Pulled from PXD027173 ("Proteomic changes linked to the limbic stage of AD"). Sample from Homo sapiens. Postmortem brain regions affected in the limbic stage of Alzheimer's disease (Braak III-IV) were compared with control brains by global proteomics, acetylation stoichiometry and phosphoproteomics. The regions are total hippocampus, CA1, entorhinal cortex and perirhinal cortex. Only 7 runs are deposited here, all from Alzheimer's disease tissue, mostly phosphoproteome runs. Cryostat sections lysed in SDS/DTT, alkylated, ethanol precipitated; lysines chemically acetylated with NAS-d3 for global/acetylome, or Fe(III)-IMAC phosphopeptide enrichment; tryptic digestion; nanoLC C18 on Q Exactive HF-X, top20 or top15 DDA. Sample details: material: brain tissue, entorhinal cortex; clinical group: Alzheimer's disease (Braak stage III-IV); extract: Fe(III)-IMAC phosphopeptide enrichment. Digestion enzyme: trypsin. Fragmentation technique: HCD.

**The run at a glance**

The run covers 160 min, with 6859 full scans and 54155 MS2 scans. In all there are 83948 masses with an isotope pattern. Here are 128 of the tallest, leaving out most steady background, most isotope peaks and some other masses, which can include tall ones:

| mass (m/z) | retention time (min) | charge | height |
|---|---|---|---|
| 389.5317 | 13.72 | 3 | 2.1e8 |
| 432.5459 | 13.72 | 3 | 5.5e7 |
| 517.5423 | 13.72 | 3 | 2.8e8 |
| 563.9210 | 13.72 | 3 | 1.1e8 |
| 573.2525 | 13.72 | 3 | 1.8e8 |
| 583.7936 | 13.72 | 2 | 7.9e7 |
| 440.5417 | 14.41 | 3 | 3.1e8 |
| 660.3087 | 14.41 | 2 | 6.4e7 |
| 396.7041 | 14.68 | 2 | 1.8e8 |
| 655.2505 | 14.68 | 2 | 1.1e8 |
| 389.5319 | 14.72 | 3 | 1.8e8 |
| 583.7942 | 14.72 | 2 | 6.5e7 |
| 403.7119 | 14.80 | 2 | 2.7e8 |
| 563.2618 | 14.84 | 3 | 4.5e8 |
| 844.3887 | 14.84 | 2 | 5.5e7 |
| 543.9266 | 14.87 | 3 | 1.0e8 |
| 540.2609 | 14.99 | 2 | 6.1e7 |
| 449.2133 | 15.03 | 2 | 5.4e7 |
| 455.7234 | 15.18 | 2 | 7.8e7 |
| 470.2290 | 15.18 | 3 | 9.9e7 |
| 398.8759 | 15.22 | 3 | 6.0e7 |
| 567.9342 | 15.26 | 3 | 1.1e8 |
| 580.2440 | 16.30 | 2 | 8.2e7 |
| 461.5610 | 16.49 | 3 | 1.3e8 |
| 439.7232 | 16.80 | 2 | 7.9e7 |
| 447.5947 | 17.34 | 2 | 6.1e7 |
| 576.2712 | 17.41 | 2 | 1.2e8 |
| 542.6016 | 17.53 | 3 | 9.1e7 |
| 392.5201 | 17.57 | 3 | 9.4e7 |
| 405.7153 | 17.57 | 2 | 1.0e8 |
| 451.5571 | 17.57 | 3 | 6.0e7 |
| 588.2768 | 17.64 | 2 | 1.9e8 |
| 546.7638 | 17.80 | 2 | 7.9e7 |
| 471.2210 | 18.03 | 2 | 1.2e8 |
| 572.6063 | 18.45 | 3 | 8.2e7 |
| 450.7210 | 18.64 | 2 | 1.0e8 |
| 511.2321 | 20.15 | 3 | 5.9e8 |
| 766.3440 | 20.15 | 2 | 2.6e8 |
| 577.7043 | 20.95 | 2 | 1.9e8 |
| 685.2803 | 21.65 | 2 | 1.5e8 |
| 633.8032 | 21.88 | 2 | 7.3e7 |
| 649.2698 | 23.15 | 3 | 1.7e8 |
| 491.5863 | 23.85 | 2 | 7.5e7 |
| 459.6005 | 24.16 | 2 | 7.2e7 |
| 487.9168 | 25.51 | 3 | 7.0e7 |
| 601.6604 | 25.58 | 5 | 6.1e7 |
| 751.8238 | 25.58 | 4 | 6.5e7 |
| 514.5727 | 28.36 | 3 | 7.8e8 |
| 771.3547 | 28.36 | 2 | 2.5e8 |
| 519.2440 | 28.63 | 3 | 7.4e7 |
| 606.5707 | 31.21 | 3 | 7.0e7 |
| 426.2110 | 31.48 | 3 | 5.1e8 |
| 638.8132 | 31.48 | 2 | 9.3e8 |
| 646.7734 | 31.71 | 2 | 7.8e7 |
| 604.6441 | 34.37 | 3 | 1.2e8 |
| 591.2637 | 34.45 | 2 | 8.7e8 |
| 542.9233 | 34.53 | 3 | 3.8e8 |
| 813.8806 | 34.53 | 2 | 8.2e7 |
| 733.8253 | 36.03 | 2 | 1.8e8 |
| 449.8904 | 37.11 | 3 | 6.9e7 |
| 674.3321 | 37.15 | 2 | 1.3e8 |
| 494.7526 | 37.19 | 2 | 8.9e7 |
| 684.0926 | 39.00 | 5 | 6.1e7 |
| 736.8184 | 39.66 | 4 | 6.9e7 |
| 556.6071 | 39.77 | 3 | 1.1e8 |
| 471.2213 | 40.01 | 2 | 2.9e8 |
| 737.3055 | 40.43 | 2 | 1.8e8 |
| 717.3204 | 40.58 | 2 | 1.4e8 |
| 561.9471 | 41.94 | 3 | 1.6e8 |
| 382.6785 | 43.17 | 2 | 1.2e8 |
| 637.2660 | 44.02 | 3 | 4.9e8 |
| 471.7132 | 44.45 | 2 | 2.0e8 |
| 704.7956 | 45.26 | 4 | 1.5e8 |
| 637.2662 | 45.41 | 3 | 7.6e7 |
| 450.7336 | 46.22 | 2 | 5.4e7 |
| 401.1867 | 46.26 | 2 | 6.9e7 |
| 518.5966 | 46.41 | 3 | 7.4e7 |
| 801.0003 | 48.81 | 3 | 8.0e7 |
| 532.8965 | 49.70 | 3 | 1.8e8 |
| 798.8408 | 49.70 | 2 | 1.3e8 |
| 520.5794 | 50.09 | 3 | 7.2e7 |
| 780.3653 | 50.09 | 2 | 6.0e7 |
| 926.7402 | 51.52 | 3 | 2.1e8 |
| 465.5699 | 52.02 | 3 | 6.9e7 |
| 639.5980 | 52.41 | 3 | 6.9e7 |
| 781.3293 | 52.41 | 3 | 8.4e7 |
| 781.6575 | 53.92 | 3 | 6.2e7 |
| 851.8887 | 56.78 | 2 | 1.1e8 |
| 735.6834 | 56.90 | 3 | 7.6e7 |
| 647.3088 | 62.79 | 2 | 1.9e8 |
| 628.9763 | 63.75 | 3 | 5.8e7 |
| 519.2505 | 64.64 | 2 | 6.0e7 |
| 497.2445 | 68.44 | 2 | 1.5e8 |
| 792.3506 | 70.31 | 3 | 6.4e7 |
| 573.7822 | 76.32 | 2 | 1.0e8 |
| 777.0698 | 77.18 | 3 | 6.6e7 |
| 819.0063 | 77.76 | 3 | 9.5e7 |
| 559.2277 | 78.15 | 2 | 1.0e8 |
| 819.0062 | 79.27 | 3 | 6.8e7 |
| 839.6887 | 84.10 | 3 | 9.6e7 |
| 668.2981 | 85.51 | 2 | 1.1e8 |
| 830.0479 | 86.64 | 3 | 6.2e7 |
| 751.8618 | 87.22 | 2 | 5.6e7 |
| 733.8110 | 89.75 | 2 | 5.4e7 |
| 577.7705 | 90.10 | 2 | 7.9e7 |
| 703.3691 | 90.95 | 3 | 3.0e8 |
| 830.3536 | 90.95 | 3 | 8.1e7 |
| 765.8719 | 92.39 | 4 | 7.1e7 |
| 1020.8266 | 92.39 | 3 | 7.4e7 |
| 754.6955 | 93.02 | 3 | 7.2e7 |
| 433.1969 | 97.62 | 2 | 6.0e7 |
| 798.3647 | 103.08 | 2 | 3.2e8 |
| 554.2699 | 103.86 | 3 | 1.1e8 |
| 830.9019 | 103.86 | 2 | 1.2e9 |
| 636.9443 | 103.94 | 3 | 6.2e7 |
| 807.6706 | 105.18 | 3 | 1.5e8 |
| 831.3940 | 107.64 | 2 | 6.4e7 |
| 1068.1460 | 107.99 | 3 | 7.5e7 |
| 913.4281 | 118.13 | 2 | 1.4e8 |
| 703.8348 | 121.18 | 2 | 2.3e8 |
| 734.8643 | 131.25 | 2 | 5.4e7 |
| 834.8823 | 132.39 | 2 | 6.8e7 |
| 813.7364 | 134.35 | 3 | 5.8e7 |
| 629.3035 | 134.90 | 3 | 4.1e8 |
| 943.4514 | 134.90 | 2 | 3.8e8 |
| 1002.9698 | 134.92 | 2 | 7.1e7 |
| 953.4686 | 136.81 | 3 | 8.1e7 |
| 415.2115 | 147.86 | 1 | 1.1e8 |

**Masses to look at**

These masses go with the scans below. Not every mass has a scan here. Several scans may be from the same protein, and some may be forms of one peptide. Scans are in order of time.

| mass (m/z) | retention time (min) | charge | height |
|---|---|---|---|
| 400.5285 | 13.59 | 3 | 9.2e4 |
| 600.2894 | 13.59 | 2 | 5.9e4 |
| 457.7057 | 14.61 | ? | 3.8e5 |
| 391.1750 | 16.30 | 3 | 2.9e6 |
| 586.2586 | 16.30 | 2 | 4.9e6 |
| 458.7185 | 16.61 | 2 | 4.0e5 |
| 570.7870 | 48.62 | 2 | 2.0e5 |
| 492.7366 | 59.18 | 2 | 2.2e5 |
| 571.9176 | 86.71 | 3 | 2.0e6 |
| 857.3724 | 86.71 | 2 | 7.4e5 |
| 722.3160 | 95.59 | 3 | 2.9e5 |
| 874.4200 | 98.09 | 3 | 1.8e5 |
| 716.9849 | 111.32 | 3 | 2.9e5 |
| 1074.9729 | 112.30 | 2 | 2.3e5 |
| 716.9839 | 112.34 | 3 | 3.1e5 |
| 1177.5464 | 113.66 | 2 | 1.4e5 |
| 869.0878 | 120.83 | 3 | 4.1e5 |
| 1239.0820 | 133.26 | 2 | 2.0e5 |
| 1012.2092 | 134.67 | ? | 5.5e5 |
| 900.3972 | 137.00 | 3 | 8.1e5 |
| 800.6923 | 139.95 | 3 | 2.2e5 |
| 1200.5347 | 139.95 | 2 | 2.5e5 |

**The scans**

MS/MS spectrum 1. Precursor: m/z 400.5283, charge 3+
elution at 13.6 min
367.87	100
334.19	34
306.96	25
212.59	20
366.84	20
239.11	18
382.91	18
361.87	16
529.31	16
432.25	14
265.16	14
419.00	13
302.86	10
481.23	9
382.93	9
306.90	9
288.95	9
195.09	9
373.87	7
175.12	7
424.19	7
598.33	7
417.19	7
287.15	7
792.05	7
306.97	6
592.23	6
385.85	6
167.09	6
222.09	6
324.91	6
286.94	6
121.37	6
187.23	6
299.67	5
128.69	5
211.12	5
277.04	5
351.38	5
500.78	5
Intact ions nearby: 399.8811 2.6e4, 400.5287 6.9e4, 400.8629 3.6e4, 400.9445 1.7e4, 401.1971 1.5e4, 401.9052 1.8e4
What it could be:
#1 THKHS(+79.97)PEKR [99%]
Explained peaks: {"175.12": "y1", "529.31": "y4", "265.16": "y4 2+", "417.19": "y6 2+", "481.23": "y7 2+", "366.84": "y8 3+", "239.11": "b2", "598.33": "y5-H3PO4", "299.67": "y5-H3PO4 2+", "432.25": "y7-H3PO4 2+", "500.78": "y8-H3PO4 2+", "287.15": "b5-H3PO4 2+", "211.12": "a2", "367.87": "prec-H3PO4 3+"}

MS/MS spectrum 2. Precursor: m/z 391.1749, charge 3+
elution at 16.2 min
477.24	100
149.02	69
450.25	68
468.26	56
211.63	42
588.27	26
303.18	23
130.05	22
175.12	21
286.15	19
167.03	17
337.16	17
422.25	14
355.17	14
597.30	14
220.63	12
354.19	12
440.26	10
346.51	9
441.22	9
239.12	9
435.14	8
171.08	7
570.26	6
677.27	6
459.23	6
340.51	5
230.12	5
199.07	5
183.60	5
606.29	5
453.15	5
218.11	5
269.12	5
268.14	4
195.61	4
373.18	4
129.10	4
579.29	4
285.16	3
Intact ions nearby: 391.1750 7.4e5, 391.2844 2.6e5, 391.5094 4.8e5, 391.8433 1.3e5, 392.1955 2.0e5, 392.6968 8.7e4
What it could be:
#1 ERS(+79.97)LESSQR [99%]
Explained peaks: {"175.12": "y1", "303.18": "y2", "195.61": "y3 2+", "477.24": "y4", "239.12": "y4 2+", "606.29": "y5", "286.15": "b2", "453.15": "b3", "373.18": "y3-NH3", "459.23": "y4-H2O", "230.12": "y4-H2O 2+", "588.27": "y5-H2O", "268.14": "b2-H2O", "269.12": "b2-NH3", "355.17": "b3-H3PO4", "435.14": "b3-H2O", "468.26": "b4-H3PO4", "597.30": "b5-H3PO4", "677.27": "b5-H2O"}

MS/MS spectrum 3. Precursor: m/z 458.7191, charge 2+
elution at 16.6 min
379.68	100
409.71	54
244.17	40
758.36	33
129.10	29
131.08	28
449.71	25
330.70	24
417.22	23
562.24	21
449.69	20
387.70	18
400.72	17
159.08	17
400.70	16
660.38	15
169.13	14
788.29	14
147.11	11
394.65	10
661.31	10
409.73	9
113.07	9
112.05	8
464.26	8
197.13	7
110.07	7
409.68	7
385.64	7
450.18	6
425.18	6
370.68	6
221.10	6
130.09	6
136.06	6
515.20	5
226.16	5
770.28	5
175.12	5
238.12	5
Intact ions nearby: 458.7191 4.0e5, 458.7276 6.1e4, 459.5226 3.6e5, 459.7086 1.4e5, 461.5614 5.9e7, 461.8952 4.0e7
What it could be:
#1 GTPVHT(+79.97)PK [99%]
Explained peaks: {"147.11": "y1", "244.17": "y2", "425.18": "y3", "562.24": "y4", "661.31": "y5", "758.36": "y6", "379.68": "y6 2+", "159.08": "b2", "129.10": "y1-H2O", "130.09": "y1-NH3", "226.16": "y2-H2O", "464.26": "y4-H3PO4", "660.38": "y6-H3PO4", "330.70": "y6-H3PO4 2+", "370.68": "y6-H2O 2+", "238.12": "b3-H2O", "131.08": "a2", "409.73": "prec-H3PO4 2+", "449.71": "prec-H2O 2+", "169.13": "int PV-CO", "197.13": "int PV", "515.20": "int PVHT(+79.97)", "110.07": "immonium H"}

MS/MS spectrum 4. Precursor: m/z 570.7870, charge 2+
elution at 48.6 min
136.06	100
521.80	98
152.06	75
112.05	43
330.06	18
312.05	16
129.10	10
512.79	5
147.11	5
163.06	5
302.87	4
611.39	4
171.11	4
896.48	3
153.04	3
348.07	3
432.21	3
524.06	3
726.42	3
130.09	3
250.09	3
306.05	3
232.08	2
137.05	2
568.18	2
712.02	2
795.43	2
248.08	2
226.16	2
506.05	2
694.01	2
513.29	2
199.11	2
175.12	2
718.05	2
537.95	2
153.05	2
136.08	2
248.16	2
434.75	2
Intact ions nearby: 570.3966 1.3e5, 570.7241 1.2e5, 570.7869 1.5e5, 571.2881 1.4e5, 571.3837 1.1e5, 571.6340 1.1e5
What it could be:
#1 RLEVLDS(+79.97)TK [98%]
Explained peaks: {"147.11": "y1", "248.16": "y2", "611.39": "b5", "726.42": "b6", "129.10": "y1-H2O", "130.09": "y1-NH3", "432.21": "y4-H3PO4", "795.43": "b7-H3PO4", "896.48": "b8-H3PO4", "521.80": "prec-H3PO4 2+"}

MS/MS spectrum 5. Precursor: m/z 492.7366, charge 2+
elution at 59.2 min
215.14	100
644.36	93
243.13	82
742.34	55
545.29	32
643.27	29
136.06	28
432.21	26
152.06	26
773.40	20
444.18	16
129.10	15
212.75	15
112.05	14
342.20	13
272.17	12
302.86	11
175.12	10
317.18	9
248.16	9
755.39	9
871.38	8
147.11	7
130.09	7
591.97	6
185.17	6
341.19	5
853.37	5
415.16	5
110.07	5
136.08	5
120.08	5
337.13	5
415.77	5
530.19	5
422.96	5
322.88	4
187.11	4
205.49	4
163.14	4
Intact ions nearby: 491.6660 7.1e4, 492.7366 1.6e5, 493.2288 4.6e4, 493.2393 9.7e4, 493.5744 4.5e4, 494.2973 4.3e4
What it could be:
#1 LEVLDS(+79.97)TK [95%]
Explained peaks: {"147.11": "y1", "248.16": "y2", "415.16": "y3", "530.19": "y4", "643.27": "y5", "742.34": "y6", "871.38": "y7", "243.13": "b2", "342.20": "b3", "129.10": "y1-H2O", "130.09": "y1-NH3", "317.18": "y3-H3PO4", "432.21": "y4-H3PO4", "545.29": "y5-H3PO4", "644.36": "y6-H3PO4", "773.40": "y7-H3PO4", "853.37": "y7-H2O", "215.14": "a2"}

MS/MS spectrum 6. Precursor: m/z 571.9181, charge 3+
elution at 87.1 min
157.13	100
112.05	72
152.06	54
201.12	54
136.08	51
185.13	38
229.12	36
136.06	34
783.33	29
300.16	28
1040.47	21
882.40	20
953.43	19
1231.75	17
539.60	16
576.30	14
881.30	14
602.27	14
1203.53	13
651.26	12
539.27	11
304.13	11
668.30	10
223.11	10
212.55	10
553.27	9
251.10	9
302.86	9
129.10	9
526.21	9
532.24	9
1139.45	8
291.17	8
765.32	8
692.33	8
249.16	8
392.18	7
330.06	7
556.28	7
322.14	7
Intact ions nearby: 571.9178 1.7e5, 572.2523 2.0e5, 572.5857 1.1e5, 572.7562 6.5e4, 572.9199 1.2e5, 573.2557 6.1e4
What it could be:
#1 ALDIYSAVDDAS(+79.97)HEK [99%]
Explained peaks: {"651.26": "y5", "881.30": "y7", "526.21": "y9 2+", "765.32": "y13 2+", "185.13": "b2", "300.16": "b3", "576.30": "b5", "129.10": "y1-H2O", "553.27": "y5-H3PO4", "668.30": "y6-H3PO4", "783.33": "y7-H3PO4", "882.40": "y8-H3PO4", "953.43": "y9-H3PO4", "1040.47": "y10-H3PO4", "1203.53": "y11-H3PO4", "602.27": "y11-H3PO4 2+", "157.13": "a2", "201.12": "int LD-CO", "223.11": "int YS-CO", "229.12": "int LD", "251.10": "int YS", "304.13": "int YSA-H2O", "322.14": "int YSA", "392.18": "int DIY", "136.08": "immonium Y"}

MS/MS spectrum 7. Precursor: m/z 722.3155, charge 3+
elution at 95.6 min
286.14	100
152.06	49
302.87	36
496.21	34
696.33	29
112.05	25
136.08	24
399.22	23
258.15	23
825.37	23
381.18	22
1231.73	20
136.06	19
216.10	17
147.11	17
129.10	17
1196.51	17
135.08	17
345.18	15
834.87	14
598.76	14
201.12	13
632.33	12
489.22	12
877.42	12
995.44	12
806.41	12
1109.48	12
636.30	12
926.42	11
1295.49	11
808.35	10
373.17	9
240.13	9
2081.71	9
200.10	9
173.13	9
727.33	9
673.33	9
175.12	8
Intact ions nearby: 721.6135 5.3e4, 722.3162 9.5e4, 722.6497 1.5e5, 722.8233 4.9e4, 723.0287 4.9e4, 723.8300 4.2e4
What it could be:
#1 GDIISQSGLSNS(+79.97)TESLDSM(+15.99)K [85%]
#2 GDIISQSGLS(+79.97)NSTESLDSM(+15.99)K [10%]
Too few site-determining ions to place the modification firmly.
Explained peaks under the best match: {"147.11": "y1", "381.18": "y3", "496.21": "y4", "696.33": "y6", "825.37": "y7", "926.42": "y8", "286.14": "b3", "399.22": "b4", "129.10": "y1-H2O", "632.33": "y6-CH4SO", "995.44": "y9-H3PO4", "1109.48": "y10-H3PO4", "1196.51": "y11-H3PO4", "598.76": "y11-H3PO4 2+", "727.33": "y14-H3PO4 2+", "834.87": "y16-H3PO4 2+", "258.15": "a3", "173.13": "int IS-CO", "201.12": "int IS", "216.10": "int SQ", "345.18": "int SGLS"}

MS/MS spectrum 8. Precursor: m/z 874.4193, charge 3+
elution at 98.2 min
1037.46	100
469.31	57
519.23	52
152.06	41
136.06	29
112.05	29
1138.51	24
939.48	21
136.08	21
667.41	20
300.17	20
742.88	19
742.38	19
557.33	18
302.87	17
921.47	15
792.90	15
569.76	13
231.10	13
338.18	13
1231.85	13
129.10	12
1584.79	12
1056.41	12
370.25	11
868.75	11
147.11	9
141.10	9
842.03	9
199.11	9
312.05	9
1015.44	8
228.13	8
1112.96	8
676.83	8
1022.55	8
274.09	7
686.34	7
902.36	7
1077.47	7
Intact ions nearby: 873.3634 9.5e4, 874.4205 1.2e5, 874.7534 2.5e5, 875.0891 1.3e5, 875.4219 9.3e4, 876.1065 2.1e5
What it could be:
#1 KLQVPTPEEM(+15.99)SNLTPESS(+79.97)PELAK [70%]
#2 KLQVPTPEEM(+15.99)SNLTPES(+79.97)SPELAK [20%]
Too few site-determining ions to place the modification firmly.
Explained peaks under the best match: {"147.11": "y1", "557.33": "y5", "1037.46": "y9", "519.23": "y9 2+", "1138.51": "y10", "569.76": "y10 2+", "370.25": "b3", "469.31": "b4", "667.41": "b6", "1022.55": "b9", "742.38": "b13 2+", "1584.79": "b14", "792.90": "b14 2+", "129.10": "y1-H2O", "939.48": "y9-H3PO4", "676.83": "b12-H2O 2+", "868.75": "prec-NH3 3+", "199.11": "int PT", "228.13": "int QV", "742.88": "b13 2+ iso1"}

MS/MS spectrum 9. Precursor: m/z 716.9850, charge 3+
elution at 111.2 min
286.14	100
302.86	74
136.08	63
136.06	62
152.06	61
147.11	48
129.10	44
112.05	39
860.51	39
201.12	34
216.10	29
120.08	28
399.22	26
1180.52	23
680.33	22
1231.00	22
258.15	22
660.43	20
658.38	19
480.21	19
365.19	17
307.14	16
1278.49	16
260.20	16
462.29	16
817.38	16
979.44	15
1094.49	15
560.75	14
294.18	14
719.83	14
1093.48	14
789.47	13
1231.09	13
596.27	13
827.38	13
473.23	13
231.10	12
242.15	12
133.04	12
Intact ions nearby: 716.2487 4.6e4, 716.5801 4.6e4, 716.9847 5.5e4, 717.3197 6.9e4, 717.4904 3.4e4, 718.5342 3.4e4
What it could be:
#1 GDIISQSGLSNST(+79.97)ESLDSMK [50%]
#2 GDIISQSGLSNS(+79.97)TESLDSMK [35%]
Too few site-determining ions to place the modification firmly.
Explained peaks under the best match: {"147.11": "y1", "365.19": "y3", "480.21": "y4", "680.33": "y6", "1278.49": "y11", "286.14": "b3", "399.22": "b4", "129.10": "y1-H2O", "979.44": "y9-H3PO4", "1093.48": "y10-H3PO4", "1180.52": "y11-H3PO4", "258.15": "a3", "1094.49": "y10-H3PO4 iso1"}

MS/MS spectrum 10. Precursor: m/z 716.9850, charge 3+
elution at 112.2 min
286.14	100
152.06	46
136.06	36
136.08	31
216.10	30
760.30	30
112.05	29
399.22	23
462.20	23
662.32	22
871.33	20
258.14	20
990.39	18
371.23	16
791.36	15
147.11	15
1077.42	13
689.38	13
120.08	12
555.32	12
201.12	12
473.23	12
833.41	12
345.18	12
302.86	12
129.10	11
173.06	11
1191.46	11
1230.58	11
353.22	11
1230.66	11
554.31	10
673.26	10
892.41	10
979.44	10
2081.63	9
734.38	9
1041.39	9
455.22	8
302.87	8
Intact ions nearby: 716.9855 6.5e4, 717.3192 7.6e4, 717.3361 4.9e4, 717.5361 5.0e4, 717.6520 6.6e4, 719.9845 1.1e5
Compared with scan 7, this peptide measures about 15.99 Da lighter. Shared peaks include scan 7's b3, b4 and y1.
What it could be:
#1 GDIISQSGLSNSTESLDS(+79.97)MK [99%]
Explained peaks: {"147.11": "y1", "673.26": "y5", "760.30": "y6", "990.39": "y8", "1077.42": "y9", "1191.46": "y10", "173.06": "b2", "286.14": "b3", "399.22": "b4", "129.10": "y1-H2O", "462.20": "y4-H3PO4", "662.32": "y6-H3PO4", "791.36": "y7-H3PO4", "871.33": "y7-H2O", "892.41": "y8-H3PO4", "979.44": "y9-H3PO4", "258.14": "a3", "371.23": "a4", "201.12": "int IS", "216.10": "int SQ", "345.18": "int SGLS"}

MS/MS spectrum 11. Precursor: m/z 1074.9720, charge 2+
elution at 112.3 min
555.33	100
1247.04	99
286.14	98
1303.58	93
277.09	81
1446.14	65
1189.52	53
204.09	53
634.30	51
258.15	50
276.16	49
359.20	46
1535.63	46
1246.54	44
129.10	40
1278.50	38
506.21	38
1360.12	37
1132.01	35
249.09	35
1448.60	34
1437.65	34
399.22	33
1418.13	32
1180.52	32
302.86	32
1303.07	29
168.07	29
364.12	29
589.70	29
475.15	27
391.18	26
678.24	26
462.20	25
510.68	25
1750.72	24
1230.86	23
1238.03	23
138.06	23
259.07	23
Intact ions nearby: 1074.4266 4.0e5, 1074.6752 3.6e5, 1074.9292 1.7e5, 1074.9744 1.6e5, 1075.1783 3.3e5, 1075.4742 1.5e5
What it could be:
#1 GDIISQSGLSNSTESLDS(+79.97)MK [75%]
#2 GDIISQSGLSNSTES(+79.97)LDSMK [10%]
Too few site-determining ions to place the modification firmly.
Explained peaks under the best match: {"1278.50": "y11", "1448.60": "y13", "1535.63": "y14", "1750.72": "y16", "286.14": "b3", "399.22": "b4", "129.10": "y1-H2O", "462.20": "y4-H3PO4", "1180.52": "y11-H3PO4", "1437.65": "y14-H3PO4", "258.15": "a3"}

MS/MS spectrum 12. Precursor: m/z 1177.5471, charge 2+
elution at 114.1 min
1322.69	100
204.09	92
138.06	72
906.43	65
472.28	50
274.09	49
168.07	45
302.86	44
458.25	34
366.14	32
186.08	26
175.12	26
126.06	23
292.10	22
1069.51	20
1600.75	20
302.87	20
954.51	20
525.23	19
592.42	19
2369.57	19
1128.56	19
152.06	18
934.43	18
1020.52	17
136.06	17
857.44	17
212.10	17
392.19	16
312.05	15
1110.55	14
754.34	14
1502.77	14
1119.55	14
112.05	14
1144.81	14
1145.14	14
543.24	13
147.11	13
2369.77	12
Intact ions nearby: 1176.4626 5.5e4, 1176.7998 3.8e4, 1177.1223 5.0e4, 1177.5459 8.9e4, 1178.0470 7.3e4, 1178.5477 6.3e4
What it could be:
#1 ESPAGTPNPT(+79.97)PPSSPSVGGVPWR [80%]
#2 ESPAGTPNPTPPSS(+79.97)PSVGGVPWR [5%]
Too few site-determining ions to place the modification firmly.
Explained peaks under the best match: {"175.12": "y1", "458.25": "y3", "954.51": "y9", "1322.69": "y13", "1600.75": "y15", "906.43": "y17 2+", "1069.51": "y21 2+", "543.24": "b6", "754.34": "b8", "1502.77": "y15-H3PO4", "857.44": "y17-H3PO4 2+", "1020.52": "y21-H3PO4 2+", "525.23": "b6-H2O", "934.43": "b10-H3PO4"}

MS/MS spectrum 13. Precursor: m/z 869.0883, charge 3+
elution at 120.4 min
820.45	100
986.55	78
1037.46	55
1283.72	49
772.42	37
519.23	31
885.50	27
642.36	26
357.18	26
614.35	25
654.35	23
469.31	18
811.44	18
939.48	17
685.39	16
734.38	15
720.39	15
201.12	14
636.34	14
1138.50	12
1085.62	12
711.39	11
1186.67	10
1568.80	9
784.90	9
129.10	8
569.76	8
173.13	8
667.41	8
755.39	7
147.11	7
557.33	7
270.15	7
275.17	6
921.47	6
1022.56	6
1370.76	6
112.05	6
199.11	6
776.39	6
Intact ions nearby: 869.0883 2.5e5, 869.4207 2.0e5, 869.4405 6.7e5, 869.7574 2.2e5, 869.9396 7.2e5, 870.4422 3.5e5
What it could be:
#1 KLQVPTPEEMSNLTPESS(+79.97)PELAK [70%]
#2 KLQVPTPEEMSNLTPES(+79.97)SPELAK [20%]
Too few site-determining ions to place the modification firmly.
Explained peaks under the best match: {"147.11": "y1", "557.33": "y5", "1037.46": "y9", "519.23": "y9 2+", "1138.50": "y10", "569.76": "y10 2+", "469.31": "b4", "667.41": "b6", "1022.56": "b9", "734.38": "b13 2+", "1568.80": "b14", "784.90": "b14 2+", "129.10": "y1-H2O", "201.12": "y2-NH3", "939.48": "y9-H3PO4", "275.17": "b5-NH3 2+", "776.39": "b14-NH3 2+"}

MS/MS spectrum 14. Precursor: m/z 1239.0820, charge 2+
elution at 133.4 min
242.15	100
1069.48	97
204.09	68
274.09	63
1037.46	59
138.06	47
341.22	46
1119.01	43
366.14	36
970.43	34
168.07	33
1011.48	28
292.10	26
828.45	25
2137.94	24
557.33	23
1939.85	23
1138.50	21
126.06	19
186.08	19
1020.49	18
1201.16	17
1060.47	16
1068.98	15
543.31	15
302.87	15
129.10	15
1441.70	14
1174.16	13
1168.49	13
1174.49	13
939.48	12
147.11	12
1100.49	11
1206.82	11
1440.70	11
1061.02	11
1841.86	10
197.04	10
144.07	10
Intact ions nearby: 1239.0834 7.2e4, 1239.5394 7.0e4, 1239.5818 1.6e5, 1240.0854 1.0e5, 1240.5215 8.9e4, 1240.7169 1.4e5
What it could be:
#1 LQVPTPEEMSNLTPESS(+79.97)PELAK [70%]
#2 LQVPTPEEMSNLTPES(+79.97)SPELAK [15%]
Too few site-determining ions to place the modification firmly.
Explained peaks under the best match: {"147.11": "y1", "557.33": "y5", "1037.46": "y9", "1138.50": "y10", "1068.98": "y19 2+", "242.15": "b2", "341.22": "b3", "1440.70": "b13", "129.10": "y1-H2O", "939.48": "y9-H3PO4", "1060.47": "y19-NH3 2+", "1441.70": "b13 iso1"}

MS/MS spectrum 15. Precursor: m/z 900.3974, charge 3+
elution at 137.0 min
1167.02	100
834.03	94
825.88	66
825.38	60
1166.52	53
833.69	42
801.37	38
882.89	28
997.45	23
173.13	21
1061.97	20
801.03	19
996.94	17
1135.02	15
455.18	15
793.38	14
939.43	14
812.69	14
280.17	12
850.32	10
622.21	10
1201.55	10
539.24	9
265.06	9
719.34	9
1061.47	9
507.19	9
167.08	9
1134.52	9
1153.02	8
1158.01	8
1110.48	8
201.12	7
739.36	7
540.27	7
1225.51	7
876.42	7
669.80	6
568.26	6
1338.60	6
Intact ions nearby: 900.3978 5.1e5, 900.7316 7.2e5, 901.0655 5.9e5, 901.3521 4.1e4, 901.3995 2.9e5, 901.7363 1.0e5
What it could be:
#1 SLPS(+79.97)LEDIDPDVLDSM(+15.99)HSLGC(+57.02)FR [70%]
#2 S(+79.97)LPSLEDIDPDVLDSM(+15.99)HSLGC(+57.02)FR [30%]
Too few site-determining ions to place the modification firmly.
Explained peaks under the best match: {"539.24": "y4", "739.36": "y6", "876.42": "y7", "1110.48": "y9", "1225.51": "y10", "1338.60": "y11", "669.80": "y11 2+", "719.34": "y12 2+", "825.38": "y14 2+", "882.89": "y15 2+", "939.43": "y16 2+", "996.94": "y17 2+", "1061.47": "y18 2+", "833.69": "y21 3+", "201.12": "b2", "793.38": "y14-CH4SO 2+", "280.17": "b3-H2O", "173.13": "a2", "507.19": "int PS(+79.97)LE", "540.27": "int PDVLD", "622.21": "int PS(+79.97)LED", "825.88": "y14 2+ iso1", "834.03": "y21 3+ iso1", "997.45": "y17 2+ iso1", "1061.97": "y18 2+ iso1"}

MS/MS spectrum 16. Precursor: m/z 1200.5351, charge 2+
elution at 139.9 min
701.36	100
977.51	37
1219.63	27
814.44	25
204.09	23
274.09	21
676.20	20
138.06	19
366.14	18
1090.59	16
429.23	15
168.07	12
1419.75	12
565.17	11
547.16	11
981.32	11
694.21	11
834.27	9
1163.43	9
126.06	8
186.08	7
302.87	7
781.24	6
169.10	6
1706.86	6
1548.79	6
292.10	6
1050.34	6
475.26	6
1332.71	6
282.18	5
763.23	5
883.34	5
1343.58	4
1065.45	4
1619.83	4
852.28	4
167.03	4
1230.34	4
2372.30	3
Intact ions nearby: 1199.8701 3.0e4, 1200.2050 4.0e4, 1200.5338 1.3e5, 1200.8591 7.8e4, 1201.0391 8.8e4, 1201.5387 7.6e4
What it could be:
#1 (-17.03)-QNS(+79.97)ATESAESIEIYIPEAQTR [95%]
Explained peaks: {"475.26": "y4", "701.36": "y6", "814.44": "y7", "977.51": "y8", "1090.59": "y9", "1219.63": "y10", "1332.71": "y11", "1419.75": "y12", "1548.79": "y13", "1619.83": "y14", "1706.86": "y15", "565.17": "b5", "694.21": "b6", "781.24": "b7", "852.28": "b8", "981.32": "b9", "366.14": "b4-H3PO4", "547.16": "b5-H2O", "676.20": "b6-H2O", "763.23": "b7-H2O", "834.27": "b8-H2O", "883.34": "b9-H3PO4", "1050.34": "b10-H2O", "1163.43": "b11-H2O"}

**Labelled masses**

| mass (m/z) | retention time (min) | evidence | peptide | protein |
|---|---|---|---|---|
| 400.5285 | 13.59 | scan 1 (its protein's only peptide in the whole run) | THKHS(+79.97)PEKR | CIR1 (rests on one peptide) |
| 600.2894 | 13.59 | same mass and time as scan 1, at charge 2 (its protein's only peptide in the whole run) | THKHS(+79.97)PEKR | CIR1 (rests on one peptide) |
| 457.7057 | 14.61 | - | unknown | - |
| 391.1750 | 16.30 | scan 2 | ERS(+79.97)LESSQR | DLGAP1 |
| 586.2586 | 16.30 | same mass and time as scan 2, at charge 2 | ERS(+79.97)LESSQR | DLGAP1 |
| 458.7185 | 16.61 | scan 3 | GTPVHT(+79.97)PK | BRSK2 |
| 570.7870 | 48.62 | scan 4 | RLEVLDS(+79.97)TK | UQCRFS1P1 (or a close relative) |
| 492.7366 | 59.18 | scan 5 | LEVLDS(+79.97)TK | UQCRFS1P1 (or a close relative) |
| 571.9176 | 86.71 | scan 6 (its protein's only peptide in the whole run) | ALDIYSAVDDAS(+79.97)HEK | CARTPT (rests on one peptide) |
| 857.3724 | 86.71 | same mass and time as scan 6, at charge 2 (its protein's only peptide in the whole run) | ALDIYSAVDDAS(+79.97)HEK | CARTPT (rests on one peptide) |
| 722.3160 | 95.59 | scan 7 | GDIISQSGLSNS(+79.97)TESLDSM(+15.99)K (site uncertain) | DLGAP1 |
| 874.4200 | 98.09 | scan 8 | KLQVPTPEEM(+15.99)SNLTPESS(+79.97)PELAK (site uncertain) | BRSK2 |
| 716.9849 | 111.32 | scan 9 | GDIISQSGLSNST(+79.97)ESLDSMK (site uncertain) | DLGAP1 |
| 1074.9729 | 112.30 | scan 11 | GDIISQSGLSNSTESLDS(+79.97)MK (site uncertain) | DLGAP1 |
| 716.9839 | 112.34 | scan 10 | GDIISQSGLSNSTESLDS(+79.97)MK | DLGAP1 |
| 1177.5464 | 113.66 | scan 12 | ESPAGTPNPT(+79.97)PPSSPSVGGVPWR (site uncertain) | BRSK2 |
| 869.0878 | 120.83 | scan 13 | KLQVPTPEEMSNLTPESS(+79.97)PELAK (site uncertain) | BRSK2 |
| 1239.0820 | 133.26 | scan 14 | LQVPTPEEMSNLTPESS(+79.97)PELAK (site uncertain) | BRSK2 |
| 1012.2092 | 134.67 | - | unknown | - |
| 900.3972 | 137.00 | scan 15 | SLPS(+79.97)LEDIDPDVLDSM(+15.99)HSLGC(+57.02)FR (site uncertain) | BRSK2 |
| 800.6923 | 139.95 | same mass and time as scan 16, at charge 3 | (-17.03)-QNS(+79.97)ATESAESIEIYIPEAQTR | DLGAP1 |
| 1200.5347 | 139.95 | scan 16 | (-17.03)-QNS(+79.97)ATESAESIEIYIPEAQTR | DLGAP1 |

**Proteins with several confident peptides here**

- Scans 2, 7, 9, 10, 11 and 16: 3 peptides of Disks large-associated protein 1 (DLGAP1, O14490). These scans cover residues 578-597, 930-938 and 956-976 of its 977 residues.
- Scans 3, 8, 12, 13, 14 and 15: 5 peptides of Serine/threonine-protein kinase BRSK2 (BRSK2, Q8IWQ3). These scans cover residues 291-313, 446-476 and 496-518 of its 736 residues.
- Scans 4 and 5: 2 peptides of Putative cytochrome b-c1 complex subunit Rieske-like protein 1 (UQCRFS1P1, P0C7P4). These scans cover residues 102-110 of its 283 residues. Each could also come from a close relative.